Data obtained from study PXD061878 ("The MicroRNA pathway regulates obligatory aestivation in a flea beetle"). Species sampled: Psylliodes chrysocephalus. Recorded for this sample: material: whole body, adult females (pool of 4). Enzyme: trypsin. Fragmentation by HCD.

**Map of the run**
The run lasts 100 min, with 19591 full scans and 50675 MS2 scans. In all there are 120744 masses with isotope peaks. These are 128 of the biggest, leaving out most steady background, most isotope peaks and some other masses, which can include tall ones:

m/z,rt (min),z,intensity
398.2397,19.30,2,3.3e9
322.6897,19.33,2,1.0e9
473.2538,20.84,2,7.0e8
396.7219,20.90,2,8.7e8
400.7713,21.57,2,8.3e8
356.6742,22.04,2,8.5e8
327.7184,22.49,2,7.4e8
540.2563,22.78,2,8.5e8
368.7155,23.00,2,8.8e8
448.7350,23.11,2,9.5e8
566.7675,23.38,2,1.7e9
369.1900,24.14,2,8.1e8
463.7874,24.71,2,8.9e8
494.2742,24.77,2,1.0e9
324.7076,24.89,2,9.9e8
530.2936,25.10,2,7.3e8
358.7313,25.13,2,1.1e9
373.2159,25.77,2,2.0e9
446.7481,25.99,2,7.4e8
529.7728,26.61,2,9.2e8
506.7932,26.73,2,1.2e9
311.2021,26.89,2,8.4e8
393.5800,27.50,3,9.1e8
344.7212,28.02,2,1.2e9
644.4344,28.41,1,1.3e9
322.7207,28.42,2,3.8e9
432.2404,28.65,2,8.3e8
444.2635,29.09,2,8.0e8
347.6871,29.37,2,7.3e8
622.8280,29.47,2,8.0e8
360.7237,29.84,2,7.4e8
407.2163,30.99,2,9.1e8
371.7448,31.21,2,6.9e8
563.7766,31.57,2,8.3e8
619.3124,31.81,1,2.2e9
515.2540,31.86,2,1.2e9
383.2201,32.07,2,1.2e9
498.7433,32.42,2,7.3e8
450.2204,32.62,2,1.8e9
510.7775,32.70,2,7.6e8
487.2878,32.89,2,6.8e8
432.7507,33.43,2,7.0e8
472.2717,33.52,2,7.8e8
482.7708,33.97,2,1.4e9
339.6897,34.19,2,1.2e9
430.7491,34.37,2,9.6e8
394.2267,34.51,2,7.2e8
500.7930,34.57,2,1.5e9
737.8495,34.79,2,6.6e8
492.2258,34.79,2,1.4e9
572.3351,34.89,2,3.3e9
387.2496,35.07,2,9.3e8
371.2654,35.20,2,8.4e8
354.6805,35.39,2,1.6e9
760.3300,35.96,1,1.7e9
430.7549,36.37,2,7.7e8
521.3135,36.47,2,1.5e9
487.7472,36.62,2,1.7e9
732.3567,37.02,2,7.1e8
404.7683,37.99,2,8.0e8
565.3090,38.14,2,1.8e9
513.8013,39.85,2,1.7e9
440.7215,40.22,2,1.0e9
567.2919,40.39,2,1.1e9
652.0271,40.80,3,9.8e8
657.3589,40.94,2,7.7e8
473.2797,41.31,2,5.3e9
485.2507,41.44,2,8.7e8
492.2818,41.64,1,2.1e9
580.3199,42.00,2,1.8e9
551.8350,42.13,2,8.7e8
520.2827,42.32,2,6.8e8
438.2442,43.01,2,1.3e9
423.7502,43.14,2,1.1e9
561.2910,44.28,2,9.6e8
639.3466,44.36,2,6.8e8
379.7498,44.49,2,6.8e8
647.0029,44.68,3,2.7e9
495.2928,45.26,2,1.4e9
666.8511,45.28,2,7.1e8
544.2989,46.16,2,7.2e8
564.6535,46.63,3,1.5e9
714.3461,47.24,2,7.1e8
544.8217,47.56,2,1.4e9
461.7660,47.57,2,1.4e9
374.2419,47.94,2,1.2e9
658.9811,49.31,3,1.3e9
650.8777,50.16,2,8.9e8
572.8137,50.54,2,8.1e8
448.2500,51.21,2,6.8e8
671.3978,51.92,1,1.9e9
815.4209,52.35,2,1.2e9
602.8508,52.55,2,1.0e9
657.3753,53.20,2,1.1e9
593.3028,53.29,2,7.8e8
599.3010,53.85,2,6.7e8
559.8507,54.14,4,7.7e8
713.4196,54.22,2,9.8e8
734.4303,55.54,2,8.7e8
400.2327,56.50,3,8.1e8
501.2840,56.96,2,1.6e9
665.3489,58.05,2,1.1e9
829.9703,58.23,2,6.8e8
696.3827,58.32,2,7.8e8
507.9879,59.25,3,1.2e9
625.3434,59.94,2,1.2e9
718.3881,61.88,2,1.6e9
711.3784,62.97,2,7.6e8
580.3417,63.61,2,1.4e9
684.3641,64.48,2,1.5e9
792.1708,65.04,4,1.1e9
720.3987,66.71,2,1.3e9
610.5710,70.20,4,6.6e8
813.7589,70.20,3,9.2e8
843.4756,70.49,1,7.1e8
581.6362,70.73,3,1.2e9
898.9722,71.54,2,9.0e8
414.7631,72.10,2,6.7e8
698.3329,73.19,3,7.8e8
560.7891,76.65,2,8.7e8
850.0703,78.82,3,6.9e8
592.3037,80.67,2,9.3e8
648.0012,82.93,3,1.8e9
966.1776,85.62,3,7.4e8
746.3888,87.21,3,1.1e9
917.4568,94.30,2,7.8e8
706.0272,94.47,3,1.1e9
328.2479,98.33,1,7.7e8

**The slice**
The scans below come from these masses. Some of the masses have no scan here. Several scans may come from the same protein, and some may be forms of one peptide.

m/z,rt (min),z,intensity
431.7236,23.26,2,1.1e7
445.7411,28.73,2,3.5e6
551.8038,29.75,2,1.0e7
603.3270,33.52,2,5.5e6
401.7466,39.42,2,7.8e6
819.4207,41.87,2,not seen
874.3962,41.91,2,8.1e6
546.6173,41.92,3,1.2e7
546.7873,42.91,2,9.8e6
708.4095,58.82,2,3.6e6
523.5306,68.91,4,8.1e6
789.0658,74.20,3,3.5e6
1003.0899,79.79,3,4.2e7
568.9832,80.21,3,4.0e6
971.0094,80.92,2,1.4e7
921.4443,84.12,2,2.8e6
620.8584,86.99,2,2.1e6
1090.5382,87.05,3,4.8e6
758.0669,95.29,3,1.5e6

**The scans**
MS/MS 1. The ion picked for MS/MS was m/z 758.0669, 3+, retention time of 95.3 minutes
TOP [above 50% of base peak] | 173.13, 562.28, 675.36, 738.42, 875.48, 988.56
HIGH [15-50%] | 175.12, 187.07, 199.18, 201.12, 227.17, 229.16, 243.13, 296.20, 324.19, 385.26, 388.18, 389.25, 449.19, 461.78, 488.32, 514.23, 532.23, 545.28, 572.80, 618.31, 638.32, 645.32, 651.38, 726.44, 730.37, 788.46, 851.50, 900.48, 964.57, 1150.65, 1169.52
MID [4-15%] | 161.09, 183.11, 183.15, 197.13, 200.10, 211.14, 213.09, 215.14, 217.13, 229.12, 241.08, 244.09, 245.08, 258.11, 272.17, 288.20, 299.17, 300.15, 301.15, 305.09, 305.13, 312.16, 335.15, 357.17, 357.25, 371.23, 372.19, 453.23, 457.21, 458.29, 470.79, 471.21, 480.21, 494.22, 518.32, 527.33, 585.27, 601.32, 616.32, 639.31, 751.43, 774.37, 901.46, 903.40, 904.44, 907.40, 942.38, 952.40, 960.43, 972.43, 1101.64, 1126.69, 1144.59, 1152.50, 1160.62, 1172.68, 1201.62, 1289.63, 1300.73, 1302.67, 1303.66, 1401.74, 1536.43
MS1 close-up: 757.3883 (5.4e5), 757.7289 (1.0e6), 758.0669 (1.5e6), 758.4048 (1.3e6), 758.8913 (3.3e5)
Assignments: 175.12 -> y1 +R, 288.20 -> y2 +L, 389.25 -> y3 +T, 488.32 -> y4 +V, 651.38 -> y5 +Y, 738.42 -> y6 +S, 851.50 -> y7 +I, 964.57 -> y8 +L, 1150.65 -> y10 +GE, 201.12 -> b2 +TV, 907.40 -> b8, 183.11 -> b2-H2O, 774.37 -> b7-H2O, 173.13 -> a2, 300.15 -> internal-LGE
Potential peptides:
  TVFSDELDTLGELISYVTLR isolated at M+1 | 99%
From: TOG domain-containing protein (PSYICH_LOCUS787, A0A9P0G645)

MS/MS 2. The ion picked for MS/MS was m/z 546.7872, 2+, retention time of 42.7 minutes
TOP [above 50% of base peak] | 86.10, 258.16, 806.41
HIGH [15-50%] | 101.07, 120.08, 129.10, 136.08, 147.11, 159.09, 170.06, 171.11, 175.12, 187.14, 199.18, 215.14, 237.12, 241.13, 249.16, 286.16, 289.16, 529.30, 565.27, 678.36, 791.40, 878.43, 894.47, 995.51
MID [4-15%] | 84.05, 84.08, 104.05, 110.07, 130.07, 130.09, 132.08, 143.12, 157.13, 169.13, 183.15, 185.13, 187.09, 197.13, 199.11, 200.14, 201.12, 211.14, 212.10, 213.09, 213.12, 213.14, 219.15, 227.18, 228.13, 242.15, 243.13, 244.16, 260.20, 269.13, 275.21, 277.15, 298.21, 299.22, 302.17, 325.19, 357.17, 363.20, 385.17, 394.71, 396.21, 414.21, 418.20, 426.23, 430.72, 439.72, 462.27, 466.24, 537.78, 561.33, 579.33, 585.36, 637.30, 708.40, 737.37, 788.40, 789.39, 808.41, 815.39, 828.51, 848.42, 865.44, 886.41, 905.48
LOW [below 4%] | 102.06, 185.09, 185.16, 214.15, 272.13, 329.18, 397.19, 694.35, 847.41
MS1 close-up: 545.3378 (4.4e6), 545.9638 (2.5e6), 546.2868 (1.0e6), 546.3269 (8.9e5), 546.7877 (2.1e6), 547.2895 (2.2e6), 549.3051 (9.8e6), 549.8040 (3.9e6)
Assignments: 175.12 -> y1 +R, 289.16 -> y2 +N, 418.20 -> y3 +E, 565.27 -> y4 +F, 678.36 -> y5 +I, 806.41 -> y6 +Q, 905.48 -> y7 +V, 286.16 -> b2 +WV, 414.21 -> b3 +Q, 272.13 -> y2-NH3, 788.40 -> y6-H2O, 789.39 -> y6-NH3, 394.71 -> y6-H2O(2+), 396.21 -> b3-H2O, 397.19 -> b3-NH3, 258.16 -> a2, 537.78 -> precursor-NH3(2+), 84.05 -> imm. E-H2O, 86.10 -> imm. L/I, 101.07 -> imm. Q, 102.06 -> imm. E, 120.08 -> imm. F, 159.09 -> imm. W
Potential peptides:
  WVQIFENR isolated at M+1 | 99%
From: Galactose-1-phosphate uridylyltransferase (PSYICH_LOCUS6578, A0A9P0GD81)

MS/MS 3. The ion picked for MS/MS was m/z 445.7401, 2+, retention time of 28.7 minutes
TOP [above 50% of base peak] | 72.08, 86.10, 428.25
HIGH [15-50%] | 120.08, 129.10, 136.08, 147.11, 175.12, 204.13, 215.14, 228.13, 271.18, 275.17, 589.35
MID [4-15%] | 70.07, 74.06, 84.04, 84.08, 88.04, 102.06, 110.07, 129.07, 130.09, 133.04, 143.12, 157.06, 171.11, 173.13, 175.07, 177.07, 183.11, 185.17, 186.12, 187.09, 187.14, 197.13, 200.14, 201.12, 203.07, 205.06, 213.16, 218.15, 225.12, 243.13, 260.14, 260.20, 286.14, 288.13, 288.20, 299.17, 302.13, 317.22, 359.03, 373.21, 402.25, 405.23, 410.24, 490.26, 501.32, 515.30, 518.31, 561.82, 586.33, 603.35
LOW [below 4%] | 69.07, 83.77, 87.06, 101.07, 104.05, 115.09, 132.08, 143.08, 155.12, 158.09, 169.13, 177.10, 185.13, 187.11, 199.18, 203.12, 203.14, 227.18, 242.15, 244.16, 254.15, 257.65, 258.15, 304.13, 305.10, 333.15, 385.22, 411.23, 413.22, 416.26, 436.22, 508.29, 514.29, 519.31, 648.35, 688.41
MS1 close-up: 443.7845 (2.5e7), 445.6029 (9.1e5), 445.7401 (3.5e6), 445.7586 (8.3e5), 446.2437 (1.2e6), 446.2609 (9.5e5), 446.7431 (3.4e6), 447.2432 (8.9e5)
Assignments: 175.12 -> y1 +R, 405.23 -> y3 +MV, 518.31 -> y4 +L, 589.35 -> y5 +A, 688.41 -> y6 +V, 203.07 -> b2 +SD, 302.13 -> b3 +V, 158.09 -> y1-NH3, 175.07 -> a2, 286.14 -> internal-DVA, 72.08 -> imm. V, 86.10 -> imm. L/I, 88.04 -> imm. D, 104.05 -> imm. M
Potential peptides:
  SDVALMVR | 98%
From: TOG domain-containing protein (PSYICH_LOCUS787, A0A9P0G645)

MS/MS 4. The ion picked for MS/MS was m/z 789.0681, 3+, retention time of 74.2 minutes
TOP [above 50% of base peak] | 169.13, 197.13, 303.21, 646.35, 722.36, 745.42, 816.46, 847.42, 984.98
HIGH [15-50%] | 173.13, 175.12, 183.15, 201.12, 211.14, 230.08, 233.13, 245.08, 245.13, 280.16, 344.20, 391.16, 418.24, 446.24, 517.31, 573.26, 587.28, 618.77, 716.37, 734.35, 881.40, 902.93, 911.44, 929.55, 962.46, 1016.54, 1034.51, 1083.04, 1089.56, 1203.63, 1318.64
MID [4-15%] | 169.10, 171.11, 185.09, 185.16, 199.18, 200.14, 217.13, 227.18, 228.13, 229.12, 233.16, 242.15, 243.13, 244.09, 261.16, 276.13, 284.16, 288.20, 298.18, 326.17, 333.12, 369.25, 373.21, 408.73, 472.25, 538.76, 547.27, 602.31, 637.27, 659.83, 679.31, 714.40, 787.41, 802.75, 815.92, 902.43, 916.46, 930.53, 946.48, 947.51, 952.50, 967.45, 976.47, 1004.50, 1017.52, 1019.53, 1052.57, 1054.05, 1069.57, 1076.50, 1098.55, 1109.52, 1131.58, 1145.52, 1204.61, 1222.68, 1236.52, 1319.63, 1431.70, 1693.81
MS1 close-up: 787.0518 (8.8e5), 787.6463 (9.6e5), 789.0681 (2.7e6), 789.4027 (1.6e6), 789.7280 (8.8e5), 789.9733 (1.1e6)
Assignments: 175.12 -> y1 +R, 303.21 -> y2 +K, 418.24 -> y3 +D, 517.31 -> y4 +V, 646.35 -> y5 +E, 745.42 -> y6 +V, 373.21 -> y6(2+), 816.46 -> y7 +A, 408.73 -> y7(2+), 929.55 -> y8 +L, 1089.56 -> y9 +C(cam), 1203.63 -> y10 +N, 602.31 -> y10(2+), 1318.64 -> y11 +D, 659.83 -> y11(2+), 716.37 -> y12(2+) +L, 1693.81 -> y14 +DF, 847.42 -> y14(2+), 911.44 -> y15(2+) +Q, 984.98 -> y16(2+) +F, 1034.51 -> y17(2+) +V, 1083.04 -> y18(2+) +P, 722.36 -> y18(3+), 201.12 -> b2 +LS, 298.18 -> b3 +P, 787.41 -> b7, 902.43 -> y15-H2O(2+), 902.93 -> y15-NH3(2+), 976.47 -> y16-NH3(2+), 280.16 -> b3-H2O, 916.46 -> b8-H2O, 173.13 -> a2, 169.13 -> internal-PV-CO, 171.11 -> internal-AV, 185.09 -> internal-SP, 197.13 -> internal-PV, 229.12 -> internal-LD, 230.08 -> internal-DN, 233.16 -> internal-FL-CO, 244.09 -> internal-QD, 261.16 -> internal-FL, 276.13 -> internal-FQ, 284.16 -> internal-SPV, 344.20 -> internal-PVF, 391.16 -> internal-FQD, 472.25 -> internal-PVFQ, 587.28 -> internal-PVFQD, 734.35 -> internal-PVFQDF
Potential peptides:
  LSPVFQDFLDNC(cam)LAVEVDKR | 99%
From: non-specific serine/threonine protein kinase (PSYICH_LOCUS5540, A0A9P0CM55)

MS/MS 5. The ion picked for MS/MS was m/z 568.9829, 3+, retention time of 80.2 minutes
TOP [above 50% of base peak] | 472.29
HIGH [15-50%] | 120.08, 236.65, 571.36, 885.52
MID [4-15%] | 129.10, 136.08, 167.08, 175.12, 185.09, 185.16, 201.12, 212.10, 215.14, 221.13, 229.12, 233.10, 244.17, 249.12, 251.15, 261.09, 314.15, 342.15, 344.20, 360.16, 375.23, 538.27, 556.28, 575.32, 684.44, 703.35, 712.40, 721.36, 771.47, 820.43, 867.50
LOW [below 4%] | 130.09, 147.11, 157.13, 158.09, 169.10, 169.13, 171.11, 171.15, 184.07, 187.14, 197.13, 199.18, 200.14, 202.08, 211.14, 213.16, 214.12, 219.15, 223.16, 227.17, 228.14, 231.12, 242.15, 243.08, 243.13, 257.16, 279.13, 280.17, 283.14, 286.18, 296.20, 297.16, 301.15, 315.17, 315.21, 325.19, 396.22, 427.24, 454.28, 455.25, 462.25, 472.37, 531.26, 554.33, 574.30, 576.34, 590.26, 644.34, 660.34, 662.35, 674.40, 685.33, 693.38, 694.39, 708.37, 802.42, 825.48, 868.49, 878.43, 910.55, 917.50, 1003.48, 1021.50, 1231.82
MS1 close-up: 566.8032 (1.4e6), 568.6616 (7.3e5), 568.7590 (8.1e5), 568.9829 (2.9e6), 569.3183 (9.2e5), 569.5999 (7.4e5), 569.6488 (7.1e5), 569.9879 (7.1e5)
Assignments: 175.12 -> y1 +R, 375.23 -> y3 +TV, 472.29 -> y4 +P, 236.65 -> y4(2+), 571.36 -> y5 +V, 286.18 -> y5(2+), 684.44 -> y6 +L, 771.47 -> y7 +S, 885.52 -> y8 +N, 261.09 -> b2 +EM, 360.16 -> b3 +V, 574.30 -> b5 +LT, 721.36 -> b6 +F, 820.43 -> b7 +V, 1021.50 -> b9 +NS, 158.09 -> y1-NH3, 257.16 -> y2-NH3, 454.28 -> y4-H2O, 455.25 -> y4-NH3, 228.14 -> y4-NH3(2+), 554.33 -> y5-NH3, 867.50 -> y8-H2O, 868.49 -> y8-NH3, 243.08 -> b2-H2O, 342.15 -> b3-H2O, 556.28 -> b5-H2O, 703.35 -> b6-H2O, 802.42 -> b7-H2O, 1003.48 -> b9-H2O, 233.10 -> a2, 169.13 -> internal-VP-CO, 184.07 -> internal-NS-H2O, 185.16 -> internal-VL-CO, 187.14 -> internal-LT-CO, 197.13 -> internal-VP, 201.12 -> internal-SL, 202.08 -> internal-NS, 213.16 -> internal-VL, 214.12 -> internal-VN, 215.14 -> internal-LT, 221.13 -> internal-TF-CO, 231.12 -> internal-MV, 249.12 -> internal-TF, 297.16 -> internal-NSL-H2O, 315.17 -> internal-NSL, 344.20 -> internal-MVL, 120.08 -> imm. F
Potential peptides:
  EMVLTFVNSLVPTVR | 99%
From: TOG domain-containing protein (PSYICH_LOCUS787, A0A9P0G645)

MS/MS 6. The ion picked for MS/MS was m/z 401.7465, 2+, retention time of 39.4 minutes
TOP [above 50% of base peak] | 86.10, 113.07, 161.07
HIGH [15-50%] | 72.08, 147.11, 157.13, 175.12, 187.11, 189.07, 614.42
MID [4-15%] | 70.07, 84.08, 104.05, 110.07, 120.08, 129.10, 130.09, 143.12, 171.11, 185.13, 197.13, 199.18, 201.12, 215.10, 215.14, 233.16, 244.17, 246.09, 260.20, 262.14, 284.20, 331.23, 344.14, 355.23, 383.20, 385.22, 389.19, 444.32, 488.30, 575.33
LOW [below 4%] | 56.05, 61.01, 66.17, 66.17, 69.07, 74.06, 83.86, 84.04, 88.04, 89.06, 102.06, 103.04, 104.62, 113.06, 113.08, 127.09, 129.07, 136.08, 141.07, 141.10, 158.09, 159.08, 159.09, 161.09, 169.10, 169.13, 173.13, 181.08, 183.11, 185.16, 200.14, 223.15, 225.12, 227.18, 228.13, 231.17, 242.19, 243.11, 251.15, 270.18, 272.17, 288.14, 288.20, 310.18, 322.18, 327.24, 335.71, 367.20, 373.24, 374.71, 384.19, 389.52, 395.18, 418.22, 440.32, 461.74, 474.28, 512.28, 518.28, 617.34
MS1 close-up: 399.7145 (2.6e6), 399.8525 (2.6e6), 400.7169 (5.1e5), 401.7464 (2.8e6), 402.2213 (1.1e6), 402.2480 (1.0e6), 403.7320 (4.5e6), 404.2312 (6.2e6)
Assignments: 147.11 -> y1 +K, 260.20 -> y2 +L, 331.23 -> y3 +A, 444.32 -> y4 +L, 614.42 -> y6 +GI, 373.24 -> y7(2+) +M, 189.07 -> b2 +GM, 246.09 -> b3 +G, 129.10 -> y1-H2O, 130.09 -> y1-NH3, 242.19 -> y2-H2O, 161.07 -> a2, 284.20 -> internal-GIL, 355.23 -> internal-GILA, 84.08 -> imm. K-NH3, 86.10 -> imm. L/I, 104.05 -> imm. M
Potential peptides:
  GMGILALK | 99%
From: TOG domain-containing protein (PSYICH_LOCUS787, A0A9P0G645)

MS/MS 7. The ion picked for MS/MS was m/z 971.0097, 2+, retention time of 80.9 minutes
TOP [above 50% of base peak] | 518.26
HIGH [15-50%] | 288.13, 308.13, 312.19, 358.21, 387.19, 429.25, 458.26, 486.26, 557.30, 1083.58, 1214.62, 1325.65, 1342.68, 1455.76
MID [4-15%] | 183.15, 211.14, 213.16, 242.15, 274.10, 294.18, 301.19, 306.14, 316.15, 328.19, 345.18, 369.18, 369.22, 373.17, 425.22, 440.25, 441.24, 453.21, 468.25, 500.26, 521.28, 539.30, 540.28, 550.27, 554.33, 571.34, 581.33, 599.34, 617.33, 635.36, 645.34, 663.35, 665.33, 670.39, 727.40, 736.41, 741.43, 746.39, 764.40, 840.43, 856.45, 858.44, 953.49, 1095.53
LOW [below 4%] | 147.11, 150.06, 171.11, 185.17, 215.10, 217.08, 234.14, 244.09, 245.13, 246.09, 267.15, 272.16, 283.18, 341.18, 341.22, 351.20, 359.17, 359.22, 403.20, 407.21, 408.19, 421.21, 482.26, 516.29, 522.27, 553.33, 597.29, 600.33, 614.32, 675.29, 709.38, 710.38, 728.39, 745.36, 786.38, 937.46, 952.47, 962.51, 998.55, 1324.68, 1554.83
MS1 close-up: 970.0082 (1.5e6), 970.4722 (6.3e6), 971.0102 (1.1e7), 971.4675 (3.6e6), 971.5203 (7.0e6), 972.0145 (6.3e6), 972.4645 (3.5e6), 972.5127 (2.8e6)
Assignments: none
Potential peptides: none found

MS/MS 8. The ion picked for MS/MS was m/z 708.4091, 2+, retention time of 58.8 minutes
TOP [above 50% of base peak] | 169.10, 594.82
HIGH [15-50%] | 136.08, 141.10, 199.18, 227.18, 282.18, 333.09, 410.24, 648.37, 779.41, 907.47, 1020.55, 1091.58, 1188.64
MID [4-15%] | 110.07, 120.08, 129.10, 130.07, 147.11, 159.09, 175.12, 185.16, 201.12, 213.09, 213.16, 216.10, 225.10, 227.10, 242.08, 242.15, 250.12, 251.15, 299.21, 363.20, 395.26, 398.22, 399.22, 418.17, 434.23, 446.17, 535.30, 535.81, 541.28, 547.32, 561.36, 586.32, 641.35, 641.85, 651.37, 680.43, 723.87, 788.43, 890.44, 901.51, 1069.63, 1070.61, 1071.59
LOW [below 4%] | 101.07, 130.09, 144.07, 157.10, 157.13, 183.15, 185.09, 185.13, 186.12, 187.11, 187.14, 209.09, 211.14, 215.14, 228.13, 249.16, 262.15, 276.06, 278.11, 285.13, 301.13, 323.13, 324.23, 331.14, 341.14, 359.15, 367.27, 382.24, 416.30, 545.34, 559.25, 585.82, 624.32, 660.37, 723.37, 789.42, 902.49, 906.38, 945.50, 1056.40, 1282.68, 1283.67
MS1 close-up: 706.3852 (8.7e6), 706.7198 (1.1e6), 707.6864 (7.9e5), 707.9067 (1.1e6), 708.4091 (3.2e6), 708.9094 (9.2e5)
Assignments: 175.12 -> y1 +R, 262.15 -> y2 +S, 363.20 -> y3 +T, 434.23 -> y4 +A, 547.32 -> y5 +L, 648.37 -> y6 +T, 779.41 -> y7 +M, 907.47 -> y8 +Q, 1020.55 -> y9 +L, 1091.58 -> y10 +A, 1188.64 -> y11 +P, 594.82 -> y11(2+), 651.37 -> y12(2+) +L, 227.18 -> b2 +IL, 324.23 -> b3 +P, 395.26 -> b4 +A, 890.44 -> y8-NH3, 585.82 -> y11-H2O(2+), 586.32 -> y11-NH3(2+), 199.18 -> a2, 367.27 -> a4, 141.10 -> internal-PA-CO, 157.13 -> internal-AL-CO, 169.10 -> internal-PA, 183.15 -> internal-LP-CO, 185.13 -> internal-AL, 187.14 -> internal-TL-CO, 211.14 -> internal-LP, 215.14 -> internal-TL, 242.15 -> internal-LQ, 282.18 -> internal-LPA, 410.24 -> internal-PALQ, 541.28 -> internal-PALQM, 101.07 -> imm. Q
Potential peptides:
  ILPALQMTLATSR isolated at M+1 | 99%
From: TOG domain-containing protein (PSYICH_LOCUS787, A0A9P0G645)

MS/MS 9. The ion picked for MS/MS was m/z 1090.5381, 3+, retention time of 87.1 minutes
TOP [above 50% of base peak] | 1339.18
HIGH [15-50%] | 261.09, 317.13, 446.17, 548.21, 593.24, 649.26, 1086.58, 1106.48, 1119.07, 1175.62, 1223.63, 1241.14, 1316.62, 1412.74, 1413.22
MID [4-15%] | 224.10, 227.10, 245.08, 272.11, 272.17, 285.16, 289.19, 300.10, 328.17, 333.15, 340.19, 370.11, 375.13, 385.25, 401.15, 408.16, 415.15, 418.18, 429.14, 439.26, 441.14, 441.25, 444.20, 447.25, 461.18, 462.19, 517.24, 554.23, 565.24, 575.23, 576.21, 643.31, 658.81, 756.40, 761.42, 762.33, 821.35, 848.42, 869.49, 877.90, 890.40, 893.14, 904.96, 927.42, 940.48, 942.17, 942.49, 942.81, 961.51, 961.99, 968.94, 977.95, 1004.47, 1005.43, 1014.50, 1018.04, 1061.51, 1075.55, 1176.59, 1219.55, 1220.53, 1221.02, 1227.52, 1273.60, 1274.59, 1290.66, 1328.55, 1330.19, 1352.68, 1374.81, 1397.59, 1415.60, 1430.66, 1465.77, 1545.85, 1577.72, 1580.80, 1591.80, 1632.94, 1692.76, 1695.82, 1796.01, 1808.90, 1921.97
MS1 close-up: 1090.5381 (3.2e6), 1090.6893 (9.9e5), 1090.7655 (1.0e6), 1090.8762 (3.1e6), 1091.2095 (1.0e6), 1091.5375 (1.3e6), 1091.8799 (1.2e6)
Assignments: 289.19 -> y3 +AAK, 447.25 -> y5 +SA, 761.42 -> y8 +SVQ, 1086.58 -> y11 +PVE, 1223.63 -> y12 +H, 1352.68 -> y13 +E, 1465.77 -> y14 +I, 1580.80 -> y15 +D, 1695.82 -> y16 +D, 848.42 -> y16(2+), 1808.90 -> y17 +L, 904.96 -> y17(2+), 1921.97 -> y18 +L, 961.51 -> y18(2+), 1018.04 -> y19(2+) +I, 1075.55 -> y20(2+) +D, 1119.07 -> y21(2+) +S, 1175.62 -> y22(2+) +L, 1241.14 -> y23(2+) +M, 1290.66 -> y24(2+) +V, 1339.18 -> y25(2+) +P, 1412.74 -> y26(2+) +F, 317.13 -> b3 +ANM, 446.17 -> b4 +E, 593.24 -> b5 +F, 1330.19 -> y25-H2O(2+), 300.10 -> b3-NH3, 429.14 -> b4-NH3, 575.23 -> b5-H2O, 576.21 -> b5-NH3, 565.24 -> a5, 261.09 -> internal-ME, 328.17 -> internal-PVM, 375.13 -> internal-NME, 408.16 -> internal-MEF, 441.25 -> internal-PVML, 643.31 -> internal-PVMLSD
Potential peptides:
  ANMEFPVMLSDILLDDIEHPVESVQSAAAK | 99%
From: TOG domain-containing protein (PSYICH_LOCUS787, A0A9P0G645)

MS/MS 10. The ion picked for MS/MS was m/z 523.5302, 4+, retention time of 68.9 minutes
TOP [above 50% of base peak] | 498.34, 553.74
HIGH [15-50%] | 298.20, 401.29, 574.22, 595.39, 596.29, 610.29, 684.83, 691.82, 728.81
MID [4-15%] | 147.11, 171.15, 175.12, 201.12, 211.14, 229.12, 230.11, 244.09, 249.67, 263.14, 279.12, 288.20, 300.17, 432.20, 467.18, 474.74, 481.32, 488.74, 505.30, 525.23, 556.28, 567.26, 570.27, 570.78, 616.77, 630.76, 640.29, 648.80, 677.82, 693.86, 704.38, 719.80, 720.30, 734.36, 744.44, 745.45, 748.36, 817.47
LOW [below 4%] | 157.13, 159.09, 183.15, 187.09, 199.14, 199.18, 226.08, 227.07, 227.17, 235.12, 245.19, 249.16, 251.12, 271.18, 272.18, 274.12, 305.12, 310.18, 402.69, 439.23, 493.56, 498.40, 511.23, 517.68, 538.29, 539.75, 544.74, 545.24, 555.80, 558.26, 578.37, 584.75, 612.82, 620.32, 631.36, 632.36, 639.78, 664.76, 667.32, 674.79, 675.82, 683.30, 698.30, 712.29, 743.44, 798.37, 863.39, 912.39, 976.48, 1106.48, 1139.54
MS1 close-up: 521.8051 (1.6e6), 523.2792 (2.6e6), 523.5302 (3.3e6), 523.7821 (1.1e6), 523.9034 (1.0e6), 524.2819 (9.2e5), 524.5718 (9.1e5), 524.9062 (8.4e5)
Assignments: 175.12 -> y1 +R, 288.20 -> y2 +L, 401.29 -> y3 +L, 498.34 -> y4 +P, 249.67 -> y4(2+), 595.39 -> y5 +P, 298.20 -> y5(2+), 244.09 -> b2 +DQ, 912.39 -> b7, 525.23 -> b8(2+) +H, 1106.48 -> b9 +G, 553.74 -> b9(2+), 610.29 -> b10(2+) +I, 691.82 -> b11(2+) +Y, 748.36 -> b12(2+) +L, 271.18 -> y2-NH3, 481.32 -> y4-NH3, 578.37 -> y5-NH3, 226.08 -> b2-H2O, 227.07 -> b2-NH3, 544.74 -> b9-H2O(2+), 545.24 -> b9-NH3(2+), 683.30 -> b11-NH3(2+), 183.15 -> internal-LP-CO, 199.18 -> internal-LL-CO, 211.14 -> internal-LP, 227.17 -> internal-LL, 235.12 -> internal-PH, 159.09 -> imm. W
Potential peptides:
  DQPHWTFHGIYLPPLLR isolated at M+1 | 99%
From: Galactose-1-phosphate uridylyltransferase (PSYICH_LOCUS6578, A0A9P0GD81)

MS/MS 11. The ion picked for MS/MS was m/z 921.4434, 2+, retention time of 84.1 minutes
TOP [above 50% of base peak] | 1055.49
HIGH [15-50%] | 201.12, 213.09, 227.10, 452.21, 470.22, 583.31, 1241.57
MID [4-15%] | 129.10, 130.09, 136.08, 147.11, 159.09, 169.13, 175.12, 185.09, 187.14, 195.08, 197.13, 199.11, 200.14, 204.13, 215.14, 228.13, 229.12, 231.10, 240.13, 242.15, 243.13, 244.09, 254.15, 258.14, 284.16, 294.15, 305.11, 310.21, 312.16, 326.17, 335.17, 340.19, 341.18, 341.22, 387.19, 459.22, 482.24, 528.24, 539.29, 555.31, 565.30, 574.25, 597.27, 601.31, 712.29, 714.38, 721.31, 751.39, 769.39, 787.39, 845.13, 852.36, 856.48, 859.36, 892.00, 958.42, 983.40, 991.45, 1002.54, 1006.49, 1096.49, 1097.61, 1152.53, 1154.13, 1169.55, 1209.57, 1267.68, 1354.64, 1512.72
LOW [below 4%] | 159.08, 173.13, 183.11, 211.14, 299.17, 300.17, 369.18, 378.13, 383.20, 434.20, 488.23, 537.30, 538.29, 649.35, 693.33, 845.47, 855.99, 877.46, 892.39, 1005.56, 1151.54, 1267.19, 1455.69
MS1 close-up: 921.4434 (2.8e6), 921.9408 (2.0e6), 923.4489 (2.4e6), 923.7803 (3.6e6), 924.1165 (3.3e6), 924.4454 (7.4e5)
Assignments: 147.11 -> y1 +K, 204.13 -> y2 +G, 335.17 -> y3 +M, 482.24 -> y4 +F, 597.27 -> y5 +D, 712.29 -> y6 +D, 859.36 -> y7 +F, 958.42 -> y8 +V, 1055.49 -> y9 +P, 528.24 -> y9(2+), 1241.57 -> y10 +W, 1354.64 -> y11 +L, 1455.69 -> y12 +T, 1512.72 -> y13 +G, 231.10 -> b2 +ET, 387.19 -> b4 +VG, 488.23 -> b5 +T, 601.31 -> b6 +L, 787.39 -> b7 +W, 129.10 -> y1-H2O, 130.09 -> y1-NH3, 213.09 -> b2-H2O, 312.16 -> b3-H2O, 369.18 -> b4-H2O, 470.22 -> b5-H2O, 583.31 -> b6-H2O, 769.39 -> b7-H2O, 159.08 -> internal-GT, 169.13 -> internal-PV-CO, 173.13 -> internal-TV-CO, 183.11 -> internal-TV-H2O, 187.14 -> internal-TL-CO, 197.13 -> internal-PV, 201.12 -> internal-TV, 215.14 -> internal-TL, 240.13 -> internal-TVG-H2O, 258.14 -> internal-TVG, 300.17 -> internal-LW, 378.13 -> internal-FDD, 459.22 -> internal-PVFD, 574.25 -> internal-PVFDD, 159.09 -> imm. W
Potential peptides:
  ETVGTLWPVFDDFMGK | 99%
From: TOG domain-containing protein (PSYICH_LOCUS787, A0A9P0G645)

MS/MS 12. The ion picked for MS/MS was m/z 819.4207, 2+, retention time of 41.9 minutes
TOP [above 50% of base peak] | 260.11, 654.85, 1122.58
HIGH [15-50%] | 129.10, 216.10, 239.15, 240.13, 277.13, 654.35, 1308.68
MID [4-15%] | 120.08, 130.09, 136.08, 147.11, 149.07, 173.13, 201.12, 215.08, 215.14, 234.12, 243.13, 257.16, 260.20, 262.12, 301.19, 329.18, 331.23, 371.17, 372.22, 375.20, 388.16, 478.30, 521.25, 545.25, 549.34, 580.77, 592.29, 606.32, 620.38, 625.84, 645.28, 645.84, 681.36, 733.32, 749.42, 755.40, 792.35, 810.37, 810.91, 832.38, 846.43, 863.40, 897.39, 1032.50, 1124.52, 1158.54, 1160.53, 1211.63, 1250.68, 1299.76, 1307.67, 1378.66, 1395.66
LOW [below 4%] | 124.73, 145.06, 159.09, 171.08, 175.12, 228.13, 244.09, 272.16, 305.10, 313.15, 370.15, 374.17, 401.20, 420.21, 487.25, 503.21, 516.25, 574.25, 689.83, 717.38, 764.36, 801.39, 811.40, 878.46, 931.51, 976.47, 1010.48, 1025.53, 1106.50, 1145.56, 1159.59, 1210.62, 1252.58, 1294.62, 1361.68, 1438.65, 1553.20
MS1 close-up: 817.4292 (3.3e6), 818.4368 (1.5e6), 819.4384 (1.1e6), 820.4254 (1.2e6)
Assignments: 147.11 -> y1 +K, 260.20 -> y2 +L, 331.23 -> y3 +A, 478.30 -> y4 +F, 549.34 -> y5 +A, 620.38 -> y6 +A, 749.42 -> y7 +E, 878.46 -> y8 +E, 1025.53 -> y9 +F, 1122.58 -> y10 +P, 1250.68 -> y11 +K, 625.84 -> y11(2+), 755.40 -> y13(2+) +MQ, 260.11 -> b3 +GAM, 388.16 -> b4 +Q, 516.25 -> b5 +K, 545.25 -> b10(2+), 1160.53 -> b11 +A, 580.77 -> b11(2+), 1378.66 -> b13 +FA, 689.83 -> b13(2+), 129.10 -> y1-H2O, 130.09 -> y1-NH3, 681.36 -> y12-NH3(2+), 370.15 -> b4-H2O, 810.91 -> precursor-NH3(2+), 374.17 -> internal-PFE, 503.21 -> internal-PFEE, 574.25 -> internal-PFEEA, 120.08 -> imm. F
Potential peptides:
  GAMQKPFEEAAFALK | 99%
From: Peptidyl-prolyl cis-trans isomerase (PSYICH_LOCUS1779, A0A9P0CI30)

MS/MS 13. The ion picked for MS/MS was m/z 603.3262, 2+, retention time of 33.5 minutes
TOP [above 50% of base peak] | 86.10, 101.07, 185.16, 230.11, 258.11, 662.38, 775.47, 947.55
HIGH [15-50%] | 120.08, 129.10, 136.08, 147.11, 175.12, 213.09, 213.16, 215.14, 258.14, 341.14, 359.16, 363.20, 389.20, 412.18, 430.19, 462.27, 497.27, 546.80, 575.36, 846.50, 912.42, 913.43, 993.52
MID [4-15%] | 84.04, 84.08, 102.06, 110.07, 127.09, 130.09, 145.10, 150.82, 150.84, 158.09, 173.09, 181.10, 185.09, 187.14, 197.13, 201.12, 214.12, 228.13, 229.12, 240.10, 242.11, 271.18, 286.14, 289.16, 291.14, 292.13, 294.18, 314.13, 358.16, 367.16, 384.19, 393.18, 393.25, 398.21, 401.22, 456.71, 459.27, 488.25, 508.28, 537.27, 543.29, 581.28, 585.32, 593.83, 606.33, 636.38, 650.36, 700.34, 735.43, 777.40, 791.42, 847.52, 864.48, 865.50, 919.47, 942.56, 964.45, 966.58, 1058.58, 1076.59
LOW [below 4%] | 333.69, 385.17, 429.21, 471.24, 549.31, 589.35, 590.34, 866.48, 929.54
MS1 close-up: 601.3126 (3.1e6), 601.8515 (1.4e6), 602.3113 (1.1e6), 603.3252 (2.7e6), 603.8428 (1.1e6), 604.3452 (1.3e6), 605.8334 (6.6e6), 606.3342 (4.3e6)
Assignments: 175.12 -> y1 +R, 294.18 -> y5(2+), 846.50 -> y7 +MK, 947.55 -> y8 +T, 1076.59 -> y9 +E, 258.11 -> b2 +QE, 359.16 -> b3 +T, 158.09 -> y1-NH3, 929.54 -> y8-H2O, 1058.58 -> y9-H2O, 240.10 -> b2-H2O, 341.14 -> b3-H2O, 913.43 -> b8-H2O, 101.07 -> a1, 230.11 -> a2, 593.83 -> precursor-H2O(2+), 84.04 -> imm. E-H2O, 84.08 -> imm. K-NH3, 86.10 -> imm. L/I, 102.06 -> imm. E
Potential peptides:
  QETMKALEVR isolated at M+1 | 85%
From: chitin synthase (PSYICH_LOCUS15686, A0A9P0GLL1)

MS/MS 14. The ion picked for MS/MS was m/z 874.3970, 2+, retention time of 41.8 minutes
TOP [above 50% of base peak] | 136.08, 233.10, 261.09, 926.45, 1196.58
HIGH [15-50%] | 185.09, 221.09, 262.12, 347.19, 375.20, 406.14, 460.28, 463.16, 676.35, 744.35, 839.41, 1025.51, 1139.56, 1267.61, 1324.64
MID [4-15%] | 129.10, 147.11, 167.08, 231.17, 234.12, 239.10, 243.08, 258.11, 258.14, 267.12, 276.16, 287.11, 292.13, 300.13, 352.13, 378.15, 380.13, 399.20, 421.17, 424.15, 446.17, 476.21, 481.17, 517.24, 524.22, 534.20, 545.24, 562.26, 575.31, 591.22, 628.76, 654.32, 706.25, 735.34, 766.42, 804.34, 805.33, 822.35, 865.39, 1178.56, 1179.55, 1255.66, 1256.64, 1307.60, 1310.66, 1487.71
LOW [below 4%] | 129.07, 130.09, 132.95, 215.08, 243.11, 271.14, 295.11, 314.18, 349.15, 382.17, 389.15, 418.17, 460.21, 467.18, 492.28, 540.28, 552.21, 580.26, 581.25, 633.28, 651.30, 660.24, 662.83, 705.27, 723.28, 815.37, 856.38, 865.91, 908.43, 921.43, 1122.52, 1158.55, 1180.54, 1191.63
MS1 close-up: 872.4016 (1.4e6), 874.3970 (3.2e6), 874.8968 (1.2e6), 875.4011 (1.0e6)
Assignments: 147.11 -> y1 +K, 276.16 -> y2 +E, 347.19 -> y3 +A, 460.28 -> y4 +L, 575.31 -> y5 +D, 676.35 -> y6 +T, 839.41 -> y7 +Y, 926.45 -> y8 +S, 1025.51 -> y9 +V, 1139.56 -> y10 +N, 1196.58 -> y11 +G, 1267.61 -> y12 +A, 1324.64 -> y13 +G, 662.83 -> y13(2+), 1487.71 -> y14 +Y, 744.35 -> y14(2+), 261.09 -> b2 +EM, 424.15 -> b3 +Y, 481.17 -> b4 +G, 552.21 -> b5 +A, 723.28 -> b7 +GN, 822.35 -> b8 +V, 129.10 -> y1-H2O, 130.09 -> y1-NH3, 258.14 -> y2-H2O, 908.43 -> y8-H2O, 1178.56 -> y11-H2O, 1179.55 -> y11-NH3, 243.08 -> b2-H2O, 406.14 -> b3-H2O, 463.16 -> b4-H2O, 534.20 -> b5-H2O, 591.22 -> b6-H2O, 705.27 -> b7-H2O, 706.25 -> b7-NH3, 804.34 -> b8-H2O, 233.10 -> a2, 524.22 -> a5, 865.39 -> precursor-H2O(2+), 129.07 -> internal-GA, 221.09 -> internal-YG, 243.11 -> internal-AGN, 267.12 -> internal-MY-CO, 271.14 -> internal-GNV, 292.13 -> internal-YGA, 295.11 -> internal-MY, 300.13 -> internal-GAGN, 349.15 -> internal-YGAG, 352.13 -> internal-MYG, 467.18 -> internal-SYTD, 136.08 -> imm. Y
Potential peptides:
  EMYGAGNVSYTDLAEK | 75%

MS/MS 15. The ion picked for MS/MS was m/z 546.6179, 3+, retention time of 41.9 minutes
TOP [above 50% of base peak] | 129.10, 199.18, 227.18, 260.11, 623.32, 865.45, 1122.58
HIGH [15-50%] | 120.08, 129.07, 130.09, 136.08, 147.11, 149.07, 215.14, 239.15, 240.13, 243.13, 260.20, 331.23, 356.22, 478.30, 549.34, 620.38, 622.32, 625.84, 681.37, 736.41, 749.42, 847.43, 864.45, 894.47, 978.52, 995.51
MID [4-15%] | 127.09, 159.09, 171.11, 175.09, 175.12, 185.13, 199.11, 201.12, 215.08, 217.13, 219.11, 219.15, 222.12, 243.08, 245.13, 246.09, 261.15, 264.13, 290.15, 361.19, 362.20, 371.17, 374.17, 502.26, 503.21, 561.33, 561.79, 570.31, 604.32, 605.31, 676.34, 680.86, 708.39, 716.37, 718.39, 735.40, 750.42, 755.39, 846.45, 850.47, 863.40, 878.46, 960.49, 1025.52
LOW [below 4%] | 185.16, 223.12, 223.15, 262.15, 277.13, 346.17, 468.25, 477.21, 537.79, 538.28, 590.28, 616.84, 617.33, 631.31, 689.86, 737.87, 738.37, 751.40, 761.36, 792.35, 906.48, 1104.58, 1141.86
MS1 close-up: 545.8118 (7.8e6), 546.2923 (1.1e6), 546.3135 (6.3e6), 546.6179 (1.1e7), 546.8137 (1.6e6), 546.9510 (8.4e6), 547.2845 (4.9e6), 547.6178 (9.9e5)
Same neutral mass as scan 12, at another charge and at about the same time. Recurring here: scan 12's y5, y6, y7, y8, y9, y10, y11(2+) and y13(2+).
Assignments: 147.11 -> y1 +K, 260.20 -> y2 +L, 331.23 -> y3 +A, 478.30 -> y4 +F, 549.34 -> y5 +A, 620.38 -> y6 +A, 749.42 -> y7 +E, 878.46 -> y8 +E, 1025.52 -> y9 +F, 1122.58 -> y10 +P, 561.79 -> y10(2+), 625.84 -> y11(2+) +K, 689.86 -> y12(2+) +Q, 755.39 -> y13(2+) +M, 129.07 -> b2 +GA, 260.11 -> b3 +M, 129.10 -> y1-H2O, 130.09 -> y1-NH3, 1104.58 -> y10-H2O, 616.84 -> y11-H2O(2+), 617.33 -> y11-NH3(2+), 680.86 -> y12-H2O(2+), 681.37 -> y12-NH3(2+), 737.87 -> b14-NH3(2+), 290.15 -> internal-AAF, 361.19 -> internal-AAFA, 374.17 -> internal-PFE, 502.26 -> internal-KPFE, 503.21 -> internal-PFEE, 120.08 -> imm. F, 738.37 -> b14-NH3(2+) iso1
Potential peptides:
  GAMQKPFEEAAFALK | 99%
From: Peptidyl-prolyl cis-trans isomerase (PSYICH_LOCUS1779, A0A9P0CI30)
Likely co-fragmented peptide: LLELPYTNK, charge 2, m/z 545.81; its peaks: 227.18 -> b2, 261.15 -> y2, 356.22 -> b3, 362.20 -> y3, 622.32 -> y5, 735.40 -> y6

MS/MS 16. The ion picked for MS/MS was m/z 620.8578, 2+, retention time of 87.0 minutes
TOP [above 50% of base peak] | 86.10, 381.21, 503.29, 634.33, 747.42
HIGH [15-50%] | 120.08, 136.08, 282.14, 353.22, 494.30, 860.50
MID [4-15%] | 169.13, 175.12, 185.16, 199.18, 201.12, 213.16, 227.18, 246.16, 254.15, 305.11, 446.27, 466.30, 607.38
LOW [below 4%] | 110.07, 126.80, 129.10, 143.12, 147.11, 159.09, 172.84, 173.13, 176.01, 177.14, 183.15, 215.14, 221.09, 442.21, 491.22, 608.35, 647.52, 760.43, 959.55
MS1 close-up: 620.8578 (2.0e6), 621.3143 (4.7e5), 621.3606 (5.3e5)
Assignments: 175.12 -> y1 +R, 246.16 -> y2 +A, 446.27 -> y4 +SL, 503.29 -> y5 +G, 634.33 -> y6 +M, 747.42 -> y7 +L, 860.50 -> y8 +I, 282.14 -> b3 +(pyro)-QAV, 381.21 -> b4 +V, 494.30 -> b5 +I, 607.38 -> b6 +L, 254.15 -> a3, 353.22 -> a4, 466.30 -> a5, 173.13 -> internal-SL-CO, 185.16 -> internal-VI-CO, 199.18 -> internal-IL-CO, 201.12 -> internal-SL, 213.16 -> internal-VI, 227.18 -> internal-IL, 86.10 -> imm. L/I
Potential peptides:
  (pyro)-QAVVILMGSLAR | 99%
From: TOG domain-containing protein (PSYICH_LOCUS787, A0A9P0G645)

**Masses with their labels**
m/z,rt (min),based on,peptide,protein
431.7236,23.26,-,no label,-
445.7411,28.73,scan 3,SDVALMVR,TOG domain-containing protein (A0A9P0G645)
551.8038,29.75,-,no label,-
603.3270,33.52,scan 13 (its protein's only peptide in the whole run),QETMKALEVR isolated at M+1,chitin synthase (A0A9P0GLL1) (rests on one peptide)
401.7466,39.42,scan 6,GMGILALK,TOG domain-containing protein (A0A9P0G645)
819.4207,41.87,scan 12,GAMQKPFEEAAFALK,Peptidyl-prolyl cis-trans isomerase (A0A9P0CI30)
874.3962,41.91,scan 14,EMYGAGNVSYTDLAEK (uncertain),-
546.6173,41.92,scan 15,GAMQKPFEEAAFALK,Peptidyl-prolyl cis-trans isomerase (A0A9P0CI30)
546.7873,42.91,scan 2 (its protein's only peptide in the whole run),WVQIFENR isolated at M+1,Galactose-1-phosphate uridylyltransferase (A0A9P0GD81) (rests on one peptide)
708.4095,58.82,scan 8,ILPALQMTLATSR isolated at M+1,TOG domain-containing protein (A0A9P0G645)
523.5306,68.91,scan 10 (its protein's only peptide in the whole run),DQPHWTFHGIYLPPLLR isolated at M+1,Galactose-1-phosphate uridylyltransferase (A0A9P0GD81) (rests on one peptide)
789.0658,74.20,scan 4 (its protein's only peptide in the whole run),LSPVFQDFLDNC(cam)LAVEVDKR,non-specific serine/threonine protein kinase (A0A9P0CM55) (rests on one peptide)
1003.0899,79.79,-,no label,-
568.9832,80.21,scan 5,EMVLTFVNSLVPTVR,TOG domain-containing protein (A0A9P0G645)
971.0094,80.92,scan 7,no label,-
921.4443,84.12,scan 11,ETVGTLWPVFDDFMGK,TOG domain-containing protein (A0A9P0G645)
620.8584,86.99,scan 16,(pyro)-QAVVILMGSLAR,TOG domain-containing protein (A0A9P0G645)
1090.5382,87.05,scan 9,ANMEFPVMLSDILLDDIEHPVESVQSAAAK,TOG domain-containing protein (A0A9P0G645)
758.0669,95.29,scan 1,TVFSDELDTLGELISYVTLR isolated at M+1,TOG domain-containing protein (A0A9P0G645)

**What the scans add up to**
- Scans 1, 3, 5, 6, 8, 9, 11 and 16: 8 peptides of TOG domain-containing protein (PSYICH_LOCUS787, A0A9P0G645). These scans cover residues 451-470, 691-720, 828-843, 855-866, 945-952, 1432-1439, 1535-1549 and 1652-1664 of its 2201 residues.
- Scans 2 and 10: 2 peptides of Galactose-1-phosphate uridylyltransferase (PSYICH_LOCUS6578, A0A9P0GD81). These scans cover residues 150-157 and 295-311 of its 350 residues.